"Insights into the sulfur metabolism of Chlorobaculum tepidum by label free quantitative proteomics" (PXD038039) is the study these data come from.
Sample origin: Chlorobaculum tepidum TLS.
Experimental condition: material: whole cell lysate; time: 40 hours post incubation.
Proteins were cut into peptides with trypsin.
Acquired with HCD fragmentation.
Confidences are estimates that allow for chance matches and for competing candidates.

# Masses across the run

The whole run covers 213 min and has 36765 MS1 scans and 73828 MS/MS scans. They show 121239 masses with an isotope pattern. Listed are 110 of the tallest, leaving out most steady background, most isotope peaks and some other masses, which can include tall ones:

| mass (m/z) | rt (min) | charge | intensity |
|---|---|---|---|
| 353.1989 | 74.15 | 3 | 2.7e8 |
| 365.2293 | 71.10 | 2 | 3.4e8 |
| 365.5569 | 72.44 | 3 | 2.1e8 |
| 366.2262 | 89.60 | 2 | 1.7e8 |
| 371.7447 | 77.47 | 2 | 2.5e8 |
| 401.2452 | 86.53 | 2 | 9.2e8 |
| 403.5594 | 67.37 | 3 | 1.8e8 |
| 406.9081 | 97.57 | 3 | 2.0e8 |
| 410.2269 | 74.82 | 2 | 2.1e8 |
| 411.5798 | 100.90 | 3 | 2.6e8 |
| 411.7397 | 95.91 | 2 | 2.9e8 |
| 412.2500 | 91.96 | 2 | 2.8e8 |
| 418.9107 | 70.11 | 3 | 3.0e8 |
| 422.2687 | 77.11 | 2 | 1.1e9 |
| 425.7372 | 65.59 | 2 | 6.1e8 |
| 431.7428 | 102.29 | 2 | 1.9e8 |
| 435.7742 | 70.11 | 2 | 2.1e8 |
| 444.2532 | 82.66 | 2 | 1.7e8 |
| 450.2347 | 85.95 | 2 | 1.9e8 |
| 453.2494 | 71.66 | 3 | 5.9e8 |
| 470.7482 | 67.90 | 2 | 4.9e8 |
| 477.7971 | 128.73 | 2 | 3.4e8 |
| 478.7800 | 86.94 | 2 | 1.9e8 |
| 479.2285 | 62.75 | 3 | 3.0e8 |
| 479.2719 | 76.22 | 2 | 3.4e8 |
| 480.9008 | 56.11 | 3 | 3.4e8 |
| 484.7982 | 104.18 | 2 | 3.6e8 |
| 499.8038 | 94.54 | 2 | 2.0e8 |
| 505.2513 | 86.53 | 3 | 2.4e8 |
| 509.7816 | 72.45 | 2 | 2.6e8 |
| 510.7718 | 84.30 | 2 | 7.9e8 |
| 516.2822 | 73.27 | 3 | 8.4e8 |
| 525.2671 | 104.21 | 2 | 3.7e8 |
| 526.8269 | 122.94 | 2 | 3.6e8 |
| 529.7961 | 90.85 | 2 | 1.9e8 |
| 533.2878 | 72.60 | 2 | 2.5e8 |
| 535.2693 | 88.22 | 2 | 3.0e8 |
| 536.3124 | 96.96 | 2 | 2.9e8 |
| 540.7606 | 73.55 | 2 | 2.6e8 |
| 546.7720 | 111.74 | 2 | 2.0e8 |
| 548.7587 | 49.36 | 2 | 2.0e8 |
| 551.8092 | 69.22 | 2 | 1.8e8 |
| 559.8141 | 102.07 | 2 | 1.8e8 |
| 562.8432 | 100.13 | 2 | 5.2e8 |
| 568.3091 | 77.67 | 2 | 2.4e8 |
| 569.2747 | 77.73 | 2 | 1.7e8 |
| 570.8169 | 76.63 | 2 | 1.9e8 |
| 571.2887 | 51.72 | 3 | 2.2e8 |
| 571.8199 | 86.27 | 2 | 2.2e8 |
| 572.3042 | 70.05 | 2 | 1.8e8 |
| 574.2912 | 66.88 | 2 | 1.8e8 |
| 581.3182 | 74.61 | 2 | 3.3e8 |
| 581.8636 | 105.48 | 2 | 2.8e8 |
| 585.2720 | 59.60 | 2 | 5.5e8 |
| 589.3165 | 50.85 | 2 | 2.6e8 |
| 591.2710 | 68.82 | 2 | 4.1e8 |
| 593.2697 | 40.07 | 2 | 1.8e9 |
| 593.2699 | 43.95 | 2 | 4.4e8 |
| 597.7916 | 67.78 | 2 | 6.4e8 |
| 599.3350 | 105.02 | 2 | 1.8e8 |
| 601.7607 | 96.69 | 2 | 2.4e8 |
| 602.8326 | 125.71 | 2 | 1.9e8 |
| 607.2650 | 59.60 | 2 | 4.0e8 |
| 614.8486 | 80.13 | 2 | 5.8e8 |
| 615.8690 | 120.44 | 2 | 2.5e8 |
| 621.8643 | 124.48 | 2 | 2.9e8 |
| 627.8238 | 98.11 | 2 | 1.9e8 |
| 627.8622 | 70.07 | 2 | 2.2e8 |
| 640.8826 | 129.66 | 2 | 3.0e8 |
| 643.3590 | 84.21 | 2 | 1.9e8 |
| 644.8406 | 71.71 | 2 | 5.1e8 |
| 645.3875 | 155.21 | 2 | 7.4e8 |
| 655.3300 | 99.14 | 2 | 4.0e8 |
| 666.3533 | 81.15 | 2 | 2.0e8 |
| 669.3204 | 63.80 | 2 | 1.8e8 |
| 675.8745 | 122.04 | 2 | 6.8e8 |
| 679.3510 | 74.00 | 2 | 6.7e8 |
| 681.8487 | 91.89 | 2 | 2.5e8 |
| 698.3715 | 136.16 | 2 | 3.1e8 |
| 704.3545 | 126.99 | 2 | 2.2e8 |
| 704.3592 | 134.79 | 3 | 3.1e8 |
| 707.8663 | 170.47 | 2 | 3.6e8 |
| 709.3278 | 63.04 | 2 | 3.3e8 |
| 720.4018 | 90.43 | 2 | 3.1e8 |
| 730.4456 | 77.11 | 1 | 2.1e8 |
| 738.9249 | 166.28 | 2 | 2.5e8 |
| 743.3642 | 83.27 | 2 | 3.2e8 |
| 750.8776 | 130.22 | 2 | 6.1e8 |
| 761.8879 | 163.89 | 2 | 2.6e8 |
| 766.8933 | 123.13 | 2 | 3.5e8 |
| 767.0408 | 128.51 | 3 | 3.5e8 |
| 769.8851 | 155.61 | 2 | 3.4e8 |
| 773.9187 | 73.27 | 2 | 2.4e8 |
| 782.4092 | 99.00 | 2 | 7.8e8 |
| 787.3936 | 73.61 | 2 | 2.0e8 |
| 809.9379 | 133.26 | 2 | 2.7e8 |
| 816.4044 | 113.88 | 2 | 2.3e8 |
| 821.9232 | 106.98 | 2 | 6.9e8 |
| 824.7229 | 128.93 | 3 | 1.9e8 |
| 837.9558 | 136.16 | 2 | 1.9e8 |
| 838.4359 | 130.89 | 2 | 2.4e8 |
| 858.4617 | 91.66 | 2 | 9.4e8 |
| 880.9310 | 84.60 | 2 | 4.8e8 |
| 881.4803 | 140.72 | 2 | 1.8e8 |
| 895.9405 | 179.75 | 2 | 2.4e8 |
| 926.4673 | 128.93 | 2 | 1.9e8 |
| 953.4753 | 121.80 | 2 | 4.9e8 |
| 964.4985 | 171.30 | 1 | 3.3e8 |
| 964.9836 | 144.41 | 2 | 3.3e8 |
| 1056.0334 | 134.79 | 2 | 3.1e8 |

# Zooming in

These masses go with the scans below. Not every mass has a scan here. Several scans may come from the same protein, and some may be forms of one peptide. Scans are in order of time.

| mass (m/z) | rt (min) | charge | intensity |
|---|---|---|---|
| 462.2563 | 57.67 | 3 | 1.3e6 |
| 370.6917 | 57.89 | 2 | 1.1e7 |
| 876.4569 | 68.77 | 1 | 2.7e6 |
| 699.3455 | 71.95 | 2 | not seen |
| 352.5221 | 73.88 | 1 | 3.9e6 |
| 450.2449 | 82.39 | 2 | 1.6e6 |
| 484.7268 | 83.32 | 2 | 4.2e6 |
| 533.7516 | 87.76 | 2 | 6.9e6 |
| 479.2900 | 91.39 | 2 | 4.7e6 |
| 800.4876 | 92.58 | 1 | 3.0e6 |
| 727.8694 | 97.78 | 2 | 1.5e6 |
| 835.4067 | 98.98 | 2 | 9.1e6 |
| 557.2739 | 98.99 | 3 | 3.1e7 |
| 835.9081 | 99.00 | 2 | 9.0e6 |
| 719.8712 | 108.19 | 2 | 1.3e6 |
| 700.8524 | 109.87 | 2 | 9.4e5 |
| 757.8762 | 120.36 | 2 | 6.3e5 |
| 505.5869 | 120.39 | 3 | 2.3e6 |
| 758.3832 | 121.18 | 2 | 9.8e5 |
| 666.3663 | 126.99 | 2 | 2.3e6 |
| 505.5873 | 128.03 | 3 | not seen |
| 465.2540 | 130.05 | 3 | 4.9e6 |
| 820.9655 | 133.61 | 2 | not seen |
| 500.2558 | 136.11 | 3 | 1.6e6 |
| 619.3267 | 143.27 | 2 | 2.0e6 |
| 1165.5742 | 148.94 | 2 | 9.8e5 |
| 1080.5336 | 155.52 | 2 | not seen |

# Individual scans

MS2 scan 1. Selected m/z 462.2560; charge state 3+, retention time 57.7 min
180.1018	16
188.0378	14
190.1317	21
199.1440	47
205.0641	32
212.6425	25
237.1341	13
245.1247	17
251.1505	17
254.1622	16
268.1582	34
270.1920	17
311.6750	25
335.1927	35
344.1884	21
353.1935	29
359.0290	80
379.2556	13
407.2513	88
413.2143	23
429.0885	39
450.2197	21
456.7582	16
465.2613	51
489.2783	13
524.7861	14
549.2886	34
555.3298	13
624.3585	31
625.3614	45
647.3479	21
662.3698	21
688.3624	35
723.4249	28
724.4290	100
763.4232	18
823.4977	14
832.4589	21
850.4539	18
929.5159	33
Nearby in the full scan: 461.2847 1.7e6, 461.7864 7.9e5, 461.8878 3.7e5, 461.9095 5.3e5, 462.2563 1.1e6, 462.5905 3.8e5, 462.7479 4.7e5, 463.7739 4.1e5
Fragment assignments:
335.1927: y3
450.2197: y4
549.2886: y5
662.3698: y6
763.4232: y7
850.4539: y8
270.1920: b2
407.2513: b3
268.1582: b4++
311.6750: b5++
353.1935: b6-H2O++
379.2556: a3
Call: RLHQSTLVDSTK
How sure: firm
Source protein: Large ribosomal subunit protein bL35 (rpmI, Q8KAM8)

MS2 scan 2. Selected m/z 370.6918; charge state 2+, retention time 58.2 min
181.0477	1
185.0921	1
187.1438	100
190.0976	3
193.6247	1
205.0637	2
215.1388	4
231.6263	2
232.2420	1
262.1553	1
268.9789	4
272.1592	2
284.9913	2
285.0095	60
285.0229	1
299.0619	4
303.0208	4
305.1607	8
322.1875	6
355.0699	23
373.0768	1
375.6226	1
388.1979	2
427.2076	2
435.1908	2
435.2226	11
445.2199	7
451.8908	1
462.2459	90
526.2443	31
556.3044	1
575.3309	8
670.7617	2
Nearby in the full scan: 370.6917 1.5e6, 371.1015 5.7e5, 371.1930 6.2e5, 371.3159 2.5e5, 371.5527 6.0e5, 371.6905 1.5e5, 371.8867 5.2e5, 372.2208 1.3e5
Fragment assignments: -
Call: not identified

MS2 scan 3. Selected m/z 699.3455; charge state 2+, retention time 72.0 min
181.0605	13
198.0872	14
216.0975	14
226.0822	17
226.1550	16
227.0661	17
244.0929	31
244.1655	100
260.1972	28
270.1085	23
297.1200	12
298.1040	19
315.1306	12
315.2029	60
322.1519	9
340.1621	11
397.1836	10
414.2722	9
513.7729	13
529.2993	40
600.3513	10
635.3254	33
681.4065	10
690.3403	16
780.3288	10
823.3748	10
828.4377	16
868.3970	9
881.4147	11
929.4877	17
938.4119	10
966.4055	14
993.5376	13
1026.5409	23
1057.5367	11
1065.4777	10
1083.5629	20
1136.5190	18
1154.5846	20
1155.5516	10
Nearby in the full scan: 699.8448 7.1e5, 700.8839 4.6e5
Fragment assignments:
244.1655: y2
315.2029: y3
414.2722: y4
600.3513: y5
828.4377: y7
929.4877: y8
1026.5409: y9
513.7729: y9++
1083.5629: y10
244.0929: b2
315.1306: b3
226.1550: y2-H2O
226.0822: b2-H2O
227.0661: b2-NH3
297.1200: b3-H2O
298.1040: b3-NH3
780.3288: b8-H2O
966.4055: b9-H2O
1065.4777: b10-H2O
1136.5190: b11-H2O
216.0975: a2
690.3403: prec-H2O++
Call: QDAGPTNNWVAPK
How sure: firm
Source protein: Phosphoenolpyruvate carboxykinase [GTP] (pckG, Q8KAD1)

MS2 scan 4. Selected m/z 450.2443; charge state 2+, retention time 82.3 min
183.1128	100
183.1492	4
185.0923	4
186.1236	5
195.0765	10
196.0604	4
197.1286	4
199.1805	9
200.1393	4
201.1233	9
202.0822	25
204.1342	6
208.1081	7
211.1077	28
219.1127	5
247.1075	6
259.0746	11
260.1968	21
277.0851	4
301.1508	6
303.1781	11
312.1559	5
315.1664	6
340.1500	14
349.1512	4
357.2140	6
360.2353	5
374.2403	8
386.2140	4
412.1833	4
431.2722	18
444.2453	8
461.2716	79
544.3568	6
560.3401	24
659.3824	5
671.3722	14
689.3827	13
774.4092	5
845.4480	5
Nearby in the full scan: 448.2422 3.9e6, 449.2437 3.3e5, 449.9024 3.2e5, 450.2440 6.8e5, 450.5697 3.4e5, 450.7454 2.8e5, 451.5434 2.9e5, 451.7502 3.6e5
Fragment assignments:
260.1968: y2
374.2403: y3
461.2716: y4
560.3401: y5
689.3827: y6
211.1077: b2
340.1500: b3
357.2140: y3-NH3
444.2453: y4-NH3
671.3722: y6-H2O
386.2140: y7-NH3++
183.1128: a2
312.1559: a3
202.0822: int SN
301.1508: int VSN
315.1664: int SNL
Call: (-17.03)-QVEVSNLK
How sure: firm
Source protein: Uncharacterized protein (CT2246, Q8KAB7)

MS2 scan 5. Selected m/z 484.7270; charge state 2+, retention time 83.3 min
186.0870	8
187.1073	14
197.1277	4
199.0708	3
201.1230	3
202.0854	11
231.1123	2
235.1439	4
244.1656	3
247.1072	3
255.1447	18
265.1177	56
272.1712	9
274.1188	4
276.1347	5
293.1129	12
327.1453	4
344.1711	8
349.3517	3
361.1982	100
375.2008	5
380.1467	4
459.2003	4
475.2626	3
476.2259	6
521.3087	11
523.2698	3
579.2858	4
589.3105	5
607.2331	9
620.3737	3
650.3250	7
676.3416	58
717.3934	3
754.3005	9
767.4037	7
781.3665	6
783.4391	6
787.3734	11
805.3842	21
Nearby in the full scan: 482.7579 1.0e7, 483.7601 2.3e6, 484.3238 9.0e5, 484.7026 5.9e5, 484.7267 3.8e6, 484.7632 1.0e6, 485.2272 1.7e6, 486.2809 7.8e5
Fragment assignments:
361.1982: y2
476.2259: y3
589.3105: y4
676.3416: y5
805.3842: y6
293.1129: b2
380.1467: b3
344.1711: y2-NH3
459.2003: y3-NH3
787.3734: y6-H2O
265.1177: a2
201.1230: int SL
Call: YESLDWR
How sure: firm
Source protein: Phosphoenolpyruvate carboxykinase [GTP] (pckG, Q8KAD1)

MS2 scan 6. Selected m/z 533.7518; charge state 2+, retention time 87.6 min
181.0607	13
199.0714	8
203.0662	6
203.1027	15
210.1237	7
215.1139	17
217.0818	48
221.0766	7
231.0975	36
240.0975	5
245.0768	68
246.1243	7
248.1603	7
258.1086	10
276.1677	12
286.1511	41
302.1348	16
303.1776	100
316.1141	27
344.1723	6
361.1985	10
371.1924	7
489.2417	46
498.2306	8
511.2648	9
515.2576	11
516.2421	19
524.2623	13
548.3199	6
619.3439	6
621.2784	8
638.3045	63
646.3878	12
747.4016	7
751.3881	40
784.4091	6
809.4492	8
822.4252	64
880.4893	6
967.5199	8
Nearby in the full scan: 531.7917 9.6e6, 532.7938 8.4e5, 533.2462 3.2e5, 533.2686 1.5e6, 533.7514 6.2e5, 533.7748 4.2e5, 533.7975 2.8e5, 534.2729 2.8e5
Fragment assignments:
361.1985: y2
524.2623: y3
638.3045: y4
751.3881: y5
822.4252: y6
245.0768: b2
316.1141: b3
344.1723: y2-NH3
621.2784: y4-NH3
217.0818: a2
Call: DEAINYWR
How sure: firm
Source protein: Uncharacterized protein (CT2246, Q8KAB7)

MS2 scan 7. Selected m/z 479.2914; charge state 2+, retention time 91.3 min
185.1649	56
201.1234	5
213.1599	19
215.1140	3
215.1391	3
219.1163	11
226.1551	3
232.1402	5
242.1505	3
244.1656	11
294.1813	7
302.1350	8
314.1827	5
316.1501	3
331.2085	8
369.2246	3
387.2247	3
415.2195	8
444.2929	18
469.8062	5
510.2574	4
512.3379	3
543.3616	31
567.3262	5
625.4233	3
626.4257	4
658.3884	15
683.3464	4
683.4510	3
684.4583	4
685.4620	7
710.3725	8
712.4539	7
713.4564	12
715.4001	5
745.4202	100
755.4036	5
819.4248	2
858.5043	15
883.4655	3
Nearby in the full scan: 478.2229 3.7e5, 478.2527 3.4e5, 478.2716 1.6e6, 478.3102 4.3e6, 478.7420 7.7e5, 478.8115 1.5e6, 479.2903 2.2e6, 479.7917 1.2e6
Fragment assignments:
232.1402: y2
331.2085: y3
444.2929: y4
543.3616: y5
658.3884: y6
745.4202: y7
858.5043: y8
213.1599: b2
415.2195: b4
215.1140: y2-NH3
314.1827: y3-NH3
185.1649: a2
387.2247: a4
201.1234: int LS
302.1350: int SDV
316.1501: int LSD
Call: VLSDVIVGR
How sure: firm
Source protein: Serine cycle enzyme, putative (CT0720, Q8KEG9)

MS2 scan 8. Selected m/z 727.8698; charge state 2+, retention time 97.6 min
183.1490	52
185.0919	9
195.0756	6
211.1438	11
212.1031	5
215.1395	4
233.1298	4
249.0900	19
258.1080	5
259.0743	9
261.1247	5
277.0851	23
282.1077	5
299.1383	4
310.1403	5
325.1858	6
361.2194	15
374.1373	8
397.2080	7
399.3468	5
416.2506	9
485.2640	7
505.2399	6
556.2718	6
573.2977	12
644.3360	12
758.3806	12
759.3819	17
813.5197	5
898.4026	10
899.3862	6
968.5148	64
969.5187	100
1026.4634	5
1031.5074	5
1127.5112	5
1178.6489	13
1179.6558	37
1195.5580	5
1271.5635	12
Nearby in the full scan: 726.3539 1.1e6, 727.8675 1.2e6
Fragment assignments:
361.2194: y3
573.2977: y5
644.3360: y6
758.3806: y7
968.5148: y9
1178.6489: y11
277.0851: b2
374.1373: b3
556.2718: y5-NH3
259.0743: b2-H2O
310.1403: b3-CH4SO
249.0900: a2
325.1858: int PIN
Call: M(+15.99)EPIPINAPDSVR
How sure: firm
Source protein: Phosphoenolpyruvate carboxykinase [GTP] (pckG, Q8KAD1)

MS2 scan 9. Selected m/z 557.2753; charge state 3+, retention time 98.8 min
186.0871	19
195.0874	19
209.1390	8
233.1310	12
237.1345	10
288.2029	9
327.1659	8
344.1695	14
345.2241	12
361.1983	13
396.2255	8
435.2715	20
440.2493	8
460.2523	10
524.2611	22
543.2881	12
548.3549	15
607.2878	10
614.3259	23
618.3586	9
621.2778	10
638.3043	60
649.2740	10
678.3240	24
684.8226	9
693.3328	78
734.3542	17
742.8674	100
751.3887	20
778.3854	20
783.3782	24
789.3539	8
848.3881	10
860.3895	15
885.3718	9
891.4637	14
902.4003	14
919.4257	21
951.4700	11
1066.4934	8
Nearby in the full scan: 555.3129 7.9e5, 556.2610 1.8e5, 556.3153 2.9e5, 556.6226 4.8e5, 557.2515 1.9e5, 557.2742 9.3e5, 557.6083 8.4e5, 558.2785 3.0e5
Compared with scan 6, the neutral mass is about 603.32 Da heavier. Shared peaks include that scan's y2, y3, y4 and y5. Shifted by that mass: that scan's b2 to 848.3881 (b7 here), b3 to 919.4257 (b8 here).
Fragment assignments:
361.1983: y2
524.2611: y3
638.3043: y4
751.3887: y5
951.4700: y7
1066.4934: y8
693.3328: y10++
742.8674: y11++
778.3854: y12++
186.0871: b2
848.3881: b7
919.4257: b8
344.1695: y2-NH3
621.2778: y4-NH3
734.3542: y5-NH3
684.8226: y10-NH3++
902.4003: b8-NH3
Call: NAVYRDEAINYWR
How sure: firm
Source protein: Uncharacterized protein (CT2246, Q8KAB7)
Looks chimeric with: HVVVIGDGNVAM(+15.99)DVAR, charge 3, m/z 556.62; its peaks: b2 237.1345, y3 345.2241, b4 435.2715, y4 460.2523, b5 548.3549, y5 607.2878, y6 678.3240, b9 891.4637

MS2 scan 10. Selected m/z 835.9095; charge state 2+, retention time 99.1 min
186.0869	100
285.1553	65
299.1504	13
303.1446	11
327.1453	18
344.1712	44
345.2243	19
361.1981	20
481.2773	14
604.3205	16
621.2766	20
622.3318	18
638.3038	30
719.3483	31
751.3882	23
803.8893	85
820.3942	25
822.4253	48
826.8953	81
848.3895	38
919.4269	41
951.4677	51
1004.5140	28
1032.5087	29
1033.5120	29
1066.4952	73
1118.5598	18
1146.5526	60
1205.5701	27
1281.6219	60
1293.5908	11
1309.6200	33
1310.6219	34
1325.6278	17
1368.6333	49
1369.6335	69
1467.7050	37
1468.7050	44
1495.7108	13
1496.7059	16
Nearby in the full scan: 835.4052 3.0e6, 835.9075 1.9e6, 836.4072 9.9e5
Fragment assignments:
361.1981: y2
638.3038: y4
751.3882: y5
822.4253: y6
951.4677: y7
1066.4952: y8
186.0869: b2
285.1553: b3
604.3205: b5
719.3483: b6
848.3895: b7
919.4269: b8
1032.5087: b9
1146.5526: b10
1309.6200: b11
344.1712: y2-NH3
621.2766: y4-NH3
1205.5701: y9-NH3
1368.6333: y10-NH3
1467.7050: y11-NH3
820.3942: a7
1004.5140: a9
1118.5598: a10
1281.6219: a11
826.8953: prec-NH3++
1033.5120: b9 13C
1310.6219: b11 13C
1369.6335: y10-NH3 13C
1468.7050: y11-NH3 13C
Call: NAVYRDEAINYWR picked at isotope +1
How sure: firm
Source protein: Uncharacterized protein (CT2246, Q8KAB7)

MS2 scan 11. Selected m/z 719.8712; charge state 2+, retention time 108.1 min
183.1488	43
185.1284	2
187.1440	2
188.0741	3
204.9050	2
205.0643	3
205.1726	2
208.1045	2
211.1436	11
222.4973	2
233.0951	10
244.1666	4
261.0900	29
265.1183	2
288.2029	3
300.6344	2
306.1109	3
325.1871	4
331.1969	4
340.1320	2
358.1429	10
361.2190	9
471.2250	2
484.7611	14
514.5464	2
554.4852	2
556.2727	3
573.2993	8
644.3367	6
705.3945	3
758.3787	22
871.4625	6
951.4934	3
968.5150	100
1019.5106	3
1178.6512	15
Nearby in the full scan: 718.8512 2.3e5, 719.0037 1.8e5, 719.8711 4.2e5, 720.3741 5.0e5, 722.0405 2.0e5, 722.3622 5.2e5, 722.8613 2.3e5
Against scan 8, the neutral mass is about 16.00 Da lighter. The peaks in common include scan 8's y3, y5, y6, y7, y9 and y11. Moved by the same mass: that scan's b2 to 261.0900, b3 to 358.1429.
Fragment assignments:
361.2190: y3
573.2993: y5
644.3367: y6
758.3787: y7
871.4625: y8
968.5150: y9
484.7611: y9++
1178.6512: y11
261.0900: b2
358.1429: b3
471.2250: b4
556.2727: y5-NH3
951.4934: y9-NH3
340.1320: b3-H2O
233.0951: a2
183.1488: int PI-CO
211.1436: int PI
325.1871: int PIN
Call: MEPIPINAPDSVR
How sure: firm
Source protein: Phosphoenolpyruvate carboxykinase [GTP] (pckG, Q8KAD1)

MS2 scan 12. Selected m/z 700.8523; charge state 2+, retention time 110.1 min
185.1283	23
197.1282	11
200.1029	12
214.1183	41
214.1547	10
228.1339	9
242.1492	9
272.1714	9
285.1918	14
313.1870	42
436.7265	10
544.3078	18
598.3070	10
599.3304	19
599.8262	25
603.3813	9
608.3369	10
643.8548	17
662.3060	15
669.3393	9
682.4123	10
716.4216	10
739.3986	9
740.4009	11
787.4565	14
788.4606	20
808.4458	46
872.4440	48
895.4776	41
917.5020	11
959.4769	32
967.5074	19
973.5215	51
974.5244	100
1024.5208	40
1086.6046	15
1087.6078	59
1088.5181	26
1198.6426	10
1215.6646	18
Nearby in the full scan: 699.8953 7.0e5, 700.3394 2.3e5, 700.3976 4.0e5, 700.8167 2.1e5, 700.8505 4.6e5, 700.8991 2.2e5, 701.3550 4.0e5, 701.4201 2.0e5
Fragment assignments:
272.1714: y2
662.3060: y5
872.4440: y7
436.7265: y7++
959.4769: y8
1088.5181: y9
214.1183: b3
313.1870: b4
739.3986: b8
598.3070: y5-CH4SO
808.4458: y7-CH4SO
895.4776: y8-CH4SO
1024.5208: y9-CH4SO
285.1918: a4
242.1492: int AAV
Call: AAAVESPLGWM(+15.99)PR
How sure: firm
Source protein: Phosphoenolpyruvate carboxykinase [GTP] (pckG, Q8KAD1)

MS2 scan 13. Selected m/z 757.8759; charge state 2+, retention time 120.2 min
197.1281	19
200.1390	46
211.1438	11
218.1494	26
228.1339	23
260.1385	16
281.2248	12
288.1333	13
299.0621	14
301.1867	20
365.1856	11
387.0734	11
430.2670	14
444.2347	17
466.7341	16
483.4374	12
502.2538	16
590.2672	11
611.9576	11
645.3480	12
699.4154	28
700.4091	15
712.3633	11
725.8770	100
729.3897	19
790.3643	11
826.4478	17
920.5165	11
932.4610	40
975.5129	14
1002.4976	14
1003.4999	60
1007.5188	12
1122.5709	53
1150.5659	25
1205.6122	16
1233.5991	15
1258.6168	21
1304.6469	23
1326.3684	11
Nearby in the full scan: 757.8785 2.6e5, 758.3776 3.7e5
Fragment assignments:
218.1494: y2
365.1856: y3
288.1333: b2
444.2347: b3
932.4610: b7
466.7341: b7++
1003.4999: b8
502.2538: b8++
1150.5659: b9
200.1390: y2-H2O
301.1867: y3-CH4SO
1007.5188: y9-CH4SO
1233.5991: b10-CH4SO
1304.6469: b11-CH4SO
260.1385: a2
1122.5709: a9
725.8770: prec-CH4SO++
Call: TWRPVYEAFM(+15.99)AK
How sure: firm
Source protein: Uncharacterized protein (CT2246, Q8KAB7)

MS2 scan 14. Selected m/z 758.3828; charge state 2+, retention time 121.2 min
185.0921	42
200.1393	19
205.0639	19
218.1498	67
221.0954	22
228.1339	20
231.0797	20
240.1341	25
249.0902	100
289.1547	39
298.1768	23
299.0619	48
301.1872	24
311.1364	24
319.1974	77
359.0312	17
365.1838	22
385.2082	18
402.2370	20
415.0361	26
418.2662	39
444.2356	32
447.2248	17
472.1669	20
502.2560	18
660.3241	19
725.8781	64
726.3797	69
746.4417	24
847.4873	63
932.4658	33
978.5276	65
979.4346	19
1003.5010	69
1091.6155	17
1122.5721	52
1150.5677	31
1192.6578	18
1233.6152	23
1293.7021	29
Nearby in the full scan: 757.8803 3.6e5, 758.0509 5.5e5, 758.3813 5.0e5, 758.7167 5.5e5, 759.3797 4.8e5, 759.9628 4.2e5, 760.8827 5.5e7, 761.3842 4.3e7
Fragment assignments:
218.1498: y2
365.1838: y3
444.2356: b3
932.4658: b7
1003.5010: b8
502.2560: b8++
1150.5677: b9
200.1393: y2-H2O
301.1872: y3-CH4SO
1122.5721: a9
725.8781: prec-CH4SO++
726.3797: prec-CH4SO++ 13C
Call: TWRPVYEAFM(+15.99)AK picked at isotope +1
How sure: tentative
Source protein: Uncharacterized protein (CT2246, Q8KAB7), if the peptide is right

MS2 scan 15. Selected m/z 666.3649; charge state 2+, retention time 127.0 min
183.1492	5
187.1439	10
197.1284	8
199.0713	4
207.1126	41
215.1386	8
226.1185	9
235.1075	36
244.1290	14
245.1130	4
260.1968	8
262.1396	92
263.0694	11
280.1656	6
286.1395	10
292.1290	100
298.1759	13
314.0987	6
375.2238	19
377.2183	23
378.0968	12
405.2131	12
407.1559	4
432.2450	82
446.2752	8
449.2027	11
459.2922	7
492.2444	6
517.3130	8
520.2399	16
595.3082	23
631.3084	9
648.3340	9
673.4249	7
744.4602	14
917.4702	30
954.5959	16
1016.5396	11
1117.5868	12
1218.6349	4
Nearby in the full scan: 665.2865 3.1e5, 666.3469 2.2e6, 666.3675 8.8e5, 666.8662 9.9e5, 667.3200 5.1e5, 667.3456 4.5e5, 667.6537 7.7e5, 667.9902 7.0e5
Fragment assignments:
260.1968: y2
446.2752: y3
517.3130: y4
917.4702: y8
1016.5396: y9
1117.5868: y10
1218.6349: y11
215.1386: b2
197.1284: b2-H2O
298.1759: b3-H2O
187.1439: a2
Call: ITTVGDDIAWIK
How sure: firm
Source protein: Phosphoenolpyruvate carboxykinase [GTP] (pckG, Q8KAD1)
Looks chimeric with: M(+15.99)DDPIATIAQLK, charge 2, m/z 666.35; its peaks: b2 263.0694, b3 378.0968, y4 459.2922, y6 673.4249, y7 744.4602, y9 954.5959

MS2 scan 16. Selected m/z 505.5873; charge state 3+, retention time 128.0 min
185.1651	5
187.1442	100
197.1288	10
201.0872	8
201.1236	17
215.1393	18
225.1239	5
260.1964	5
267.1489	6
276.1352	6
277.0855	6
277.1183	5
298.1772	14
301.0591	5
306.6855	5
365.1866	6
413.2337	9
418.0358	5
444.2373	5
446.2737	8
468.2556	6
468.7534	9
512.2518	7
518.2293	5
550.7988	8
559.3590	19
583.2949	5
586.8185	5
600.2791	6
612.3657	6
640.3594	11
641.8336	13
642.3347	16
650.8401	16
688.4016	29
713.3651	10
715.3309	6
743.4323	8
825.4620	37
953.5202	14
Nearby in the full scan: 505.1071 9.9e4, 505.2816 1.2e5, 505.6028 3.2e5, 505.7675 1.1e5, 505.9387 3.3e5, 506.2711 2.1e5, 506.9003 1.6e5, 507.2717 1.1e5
Fragment assignments:
365.1866: y3
512.2518: y4
583.2949: y5
444.2373: b3
640.3594: b5
201.1236: y2-NH3
612.3657: a5
Call: TWRPVYEAFM(+15.99)AK
How sure: good
Source protein: Uncharacterized protein (CT2246, Q8KAB7)
Looks chimeric with: TIEAFQHELASIR, charge 3, m/z 505.60; its peaks: b2 215.1393, y4 446.2737, y5 559.3590, y6 688.4016, y7 825.4620, y8 953.5202

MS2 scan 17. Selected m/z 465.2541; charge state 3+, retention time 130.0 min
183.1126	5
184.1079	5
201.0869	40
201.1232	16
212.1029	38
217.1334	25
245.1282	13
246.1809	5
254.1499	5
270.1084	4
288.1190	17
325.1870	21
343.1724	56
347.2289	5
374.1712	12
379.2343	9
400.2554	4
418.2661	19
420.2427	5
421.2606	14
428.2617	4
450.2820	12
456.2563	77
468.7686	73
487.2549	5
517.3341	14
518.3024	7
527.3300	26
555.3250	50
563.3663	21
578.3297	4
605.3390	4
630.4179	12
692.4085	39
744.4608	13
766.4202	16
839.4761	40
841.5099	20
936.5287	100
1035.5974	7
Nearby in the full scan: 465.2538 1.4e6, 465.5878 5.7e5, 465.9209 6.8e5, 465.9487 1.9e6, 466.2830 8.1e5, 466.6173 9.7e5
Fragment assignments:
450.2820: y3
563.3663: y4
692.4085: y5
839.4761: y6
420.2427: y6++
936.5287: y7
468.7686: y7++
1035.5974: y8
518.3024: y8++
217.1334: y3-NH3++
212.1029: b3-H2O
201.0869: int AE
245.1282: int PF
270.1084: int SAE-H2O
288.1190: int SAE
374.1712: int PFE
487.2549: int PFEL
Call: ASAEVPFELFKR
How sure: firm
Source protein: Serine cycle enzyme, putative (CT0720, Q8KEG9)
Looks chimeric with: RADLVPNLVATVK, charge 3, m/z 465.95; its peaks: y2 246.1809, b3 343.1724, y3 347.2289, y4 418.2661, b4 456.2563, y5 517.3341, b5 555.3250, y6 630.4179, y7 744.4608, b7 766.4202, y8 841.5099

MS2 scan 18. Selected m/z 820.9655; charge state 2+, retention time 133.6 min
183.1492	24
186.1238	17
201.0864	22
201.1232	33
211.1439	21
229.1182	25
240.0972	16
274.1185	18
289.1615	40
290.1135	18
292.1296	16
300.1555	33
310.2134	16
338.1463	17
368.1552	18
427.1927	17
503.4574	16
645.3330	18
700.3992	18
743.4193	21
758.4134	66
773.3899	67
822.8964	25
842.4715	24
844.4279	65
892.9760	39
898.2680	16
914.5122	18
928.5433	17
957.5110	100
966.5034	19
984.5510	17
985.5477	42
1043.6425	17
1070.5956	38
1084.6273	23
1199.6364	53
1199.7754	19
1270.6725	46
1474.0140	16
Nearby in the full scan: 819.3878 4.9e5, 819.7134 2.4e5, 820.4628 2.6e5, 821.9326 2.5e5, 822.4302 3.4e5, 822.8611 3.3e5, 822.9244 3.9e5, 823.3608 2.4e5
Fragment assignments: -
Call: unidentified

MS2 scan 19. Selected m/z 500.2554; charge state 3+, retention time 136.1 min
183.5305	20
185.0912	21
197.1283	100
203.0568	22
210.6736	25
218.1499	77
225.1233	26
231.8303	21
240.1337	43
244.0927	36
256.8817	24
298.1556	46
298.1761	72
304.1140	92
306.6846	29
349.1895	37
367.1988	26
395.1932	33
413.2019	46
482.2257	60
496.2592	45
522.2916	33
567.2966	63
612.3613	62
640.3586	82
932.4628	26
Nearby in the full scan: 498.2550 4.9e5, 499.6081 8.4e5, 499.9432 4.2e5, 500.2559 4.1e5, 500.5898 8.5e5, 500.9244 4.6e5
Compared with scan 13, the neutral mass is about 15.99 Da lighter. The peaks in common include scan 13's b7 and y2. Moved by the same mass: scan 13's y3 to 349.1895.
Fragment assignments:
218.1499: y2
349.1895: y3
496.2592: y4
567.2966: y5
640.3586: b5
932.4628: b7
612.3613: a5
Call: TWRPVYEAFMAK
How sure: good
Source protein: Uncharacterized protein (CT2246, Q8KAB7)

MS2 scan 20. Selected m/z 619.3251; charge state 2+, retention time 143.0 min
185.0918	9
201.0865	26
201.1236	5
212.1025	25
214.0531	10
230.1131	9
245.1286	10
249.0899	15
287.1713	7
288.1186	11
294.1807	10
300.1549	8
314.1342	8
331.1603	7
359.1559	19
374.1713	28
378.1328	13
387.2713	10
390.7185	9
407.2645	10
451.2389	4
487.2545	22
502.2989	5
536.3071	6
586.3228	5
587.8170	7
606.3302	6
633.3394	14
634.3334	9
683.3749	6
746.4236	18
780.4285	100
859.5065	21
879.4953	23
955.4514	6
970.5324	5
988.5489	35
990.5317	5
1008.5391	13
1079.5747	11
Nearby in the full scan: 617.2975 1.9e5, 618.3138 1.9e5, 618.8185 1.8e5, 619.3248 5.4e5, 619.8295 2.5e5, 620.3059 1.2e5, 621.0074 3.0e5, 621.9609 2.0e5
Against scan 17, this peptide measures about 156.10 Da lighter. Shifted by that mass: scan 17's y3 to 294.1807 (y2 here), y4 to 407.2645 (y3 here), y5 to 536.3071 (y4 here), y6 to 683.3749 (y5 here), y7 to 780.4285 (y6 here).
Fragment assignments:
294.1807: y2
407.2645: y3
536.3071: y4
683.3749: y5
780.4285: y6
390.7185: y6++
879.4953: y7
1008.5391: y8
1079.5747: y9
230.1131: b3
359.1559: b4
990.5317: y8-H2O
212.1025: b3-H2O
331.1603: a4
201.0865: int AE
245.1286: int PF
288.1186: int SAE
300.1549: int AEV
374.1713: int PFE
487.2545: int PFEL
Call: ASAEVPFELFK
How sure: firm
Source protein: Serine cycle enzyme, putative (CT0720, Q8KEG9)
Looks chimeric with: TM(+15.99)ELLMDLVR, charge 2, m/z 618.82; its peaks: b2 249.0899, b3 378.1328, y3 387.2713, y4 502.2989, y5 633.3394, y6 746.4236, y7 859.5065, y8 988.5489

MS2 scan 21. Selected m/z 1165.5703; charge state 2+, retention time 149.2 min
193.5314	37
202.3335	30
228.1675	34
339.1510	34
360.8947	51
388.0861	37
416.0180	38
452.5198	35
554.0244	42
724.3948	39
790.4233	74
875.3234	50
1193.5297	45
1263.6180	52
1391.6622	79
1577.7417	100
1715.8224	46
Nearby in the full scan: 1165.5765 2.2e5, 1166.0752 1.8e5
Fragment assignments:
790.4233: y7
1263.6180: y11
1391.6622: y12
1577.7417: y13
Call: AIETSLHWQETGWPVTFGNR picked at isotope +1
How sure: tentative
Source protein: Uncharacterized protein (CT2246, Q8KAB7), if the peptide is right

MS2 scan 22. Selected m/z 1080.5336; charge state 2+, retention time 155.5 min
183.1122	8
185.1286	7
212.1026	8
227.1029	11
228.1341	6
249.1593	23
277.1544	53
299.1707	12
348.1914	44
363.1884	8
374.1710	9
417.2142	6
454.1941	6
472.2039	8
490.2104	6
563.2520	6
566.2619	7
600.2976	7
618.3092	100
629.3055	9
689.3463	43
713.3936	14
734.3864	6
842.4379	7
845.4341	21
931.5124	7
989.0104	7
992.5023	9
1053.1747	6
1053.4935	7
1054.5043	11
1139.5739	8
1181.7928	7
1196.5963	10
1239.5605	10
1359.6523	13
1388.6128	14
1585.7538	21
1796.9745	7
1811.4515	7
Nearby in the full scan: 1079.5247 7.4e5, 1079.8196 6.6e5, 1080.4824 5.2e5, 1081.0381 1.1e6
Fragment assignments:
363.1884: y3
618.3092: y6
689.3463: y7
845.4341: y9
992.5023: y10
1139.5739: y11
1196.5963: y12
1359.6523: y13
1585.7538: y15
277.1544: b2
348.1914: b3
600.2976: y6-H2O
249.1593: a2
185.1286: int AI
212.1026: int NP
227.1029: int PE
228.1341: int IN
299.1707: int AIN
472.2039: int PGTSE
Call: LYAINPEYGFFGVAPGTSEK
How sure: firm
Source protein: Phosphoenolpyruvate carboxykinase [GTP] (pckG, Q8KAD1)
Looks chimeric with: LRDVSYFGDADQFSFTGSADDDVVYQYR, charge 3, m/z 1079.49; its peaks: y4 629.3055, b6 734.3864, b9 1053.4935, b11 1239.5605

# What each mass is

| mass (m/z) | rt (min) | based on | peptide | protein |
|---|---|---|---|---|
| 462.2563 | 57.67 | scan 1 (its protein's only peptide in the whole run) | RLHQSTLVDSTK | rpmI (rests on one peptide) |
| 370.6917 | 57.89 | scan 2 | not assigned | - |
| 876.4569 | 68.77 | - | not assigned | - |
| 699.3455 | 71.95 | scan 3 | QDAGPTNNWVAPK | pckG |
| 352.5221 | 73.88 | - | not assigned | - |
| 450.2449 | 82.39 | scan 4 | (-17.03)-QVEVSNLK | Uncharacterized protein (Q8KAB7) |
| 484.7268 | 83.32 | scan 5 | YESLDWR | pckG |
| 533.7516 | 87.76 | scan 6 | DEAINYWR | Uncharacterized protein (Q8KAB7) |
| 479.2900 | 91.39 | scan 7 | VLSDVIVGR | Serine cycle enzyme, putative (Q8KEG9) |
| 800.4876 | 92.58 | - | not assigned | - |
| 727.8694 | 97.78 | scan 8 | M(+15.99)EPIPINAPDSVR | pckG |
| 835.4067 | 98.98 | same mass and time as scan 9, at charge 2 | NAVYRDEAINYWR | Uncharacterized protein (Q8KAB7) |
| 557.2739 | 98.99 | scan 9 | NAVYRDEAINYWR | Uncharacterized protein (Q8KAB7) |
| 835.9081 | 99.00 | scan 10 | NAVYRDEAINYWR picked at isotope +1 | Uncharacterized protein (Q8KAB7) |
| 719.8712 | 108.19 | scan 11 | MEPIPINAPDSVR | pckG |
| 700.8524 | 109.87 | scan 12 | AAAVESPLGWM(+15.99)PR | pckG |
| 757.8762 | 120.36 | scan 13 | TWRPVYEAFM(+15.99)AK | Uncharacterized protein (Q8KAB7) |
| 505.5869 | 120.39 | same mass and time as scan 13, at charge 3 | TWRPVYEAFM(+15.99)AK | Uncharacterized protein (Q8KAB7) |
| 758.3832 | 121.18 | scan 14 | TWRPVYEAFM(+15.99)AK picked at isotope +1 (uncertain) | Uncharacterized protein (Q8KAB7), if the peptide is right |
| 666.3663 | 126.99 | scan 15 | ITTVGDDIAWIK | pckG |
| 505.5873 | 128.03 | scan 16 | TWRPVYEAFM(+15.99)AK | Uncharacterized protein (Q8KAB7) |
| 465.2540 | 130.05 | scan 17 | ASAEVPFELFKR | Serine cycle enzyme, putative (Q8KEG9) |
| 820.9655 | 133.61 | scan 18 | not assigned | - |
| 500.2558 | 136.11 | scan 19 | TWRPVYEAFMAK | Uncharacterized protein (Q8KAB7) |
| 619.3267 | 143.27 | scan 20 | ASAEVPFELFK | Serine cycle enzyme, putative (Q8KEG9) |
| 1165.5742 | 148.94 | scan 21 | AIETSLHWQETGWPVTFGNR picked at isotope +1 (uncertain) | Uncharacterized protein (Q8KAB7), if the peptide is right |
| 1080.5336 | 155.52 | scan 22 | LYAINPEYGFFGVAPGTSEK | pckG |

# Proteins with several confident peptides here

- Scans 3, 5, 8, 11, 12, 15 and 22: 6 peptides of Phosphoenolpyruvate carboxykinase [GTP] (pckG, Q8KAD1). These scans cover residues 1-13, 92-104, 290-301, 308-327 and 530-549 of its 621 residues.
- Scans 4, 6, 9, 10, 13, 16 and 19: 4 peptides of Uncharacterized protein (CT2246, Q8KAB7). These scans cover residues 32-39, 47-59 and 107-118 of its 120 residues. Scans 14 and 21 may belong here too.
- Scans 7, 17 and 20: 3 peptides of Serine cycle enzyme, putative (CT0720, Q8KEG9). These scans cover residues 118-129 and 148-156 of its 207 residues.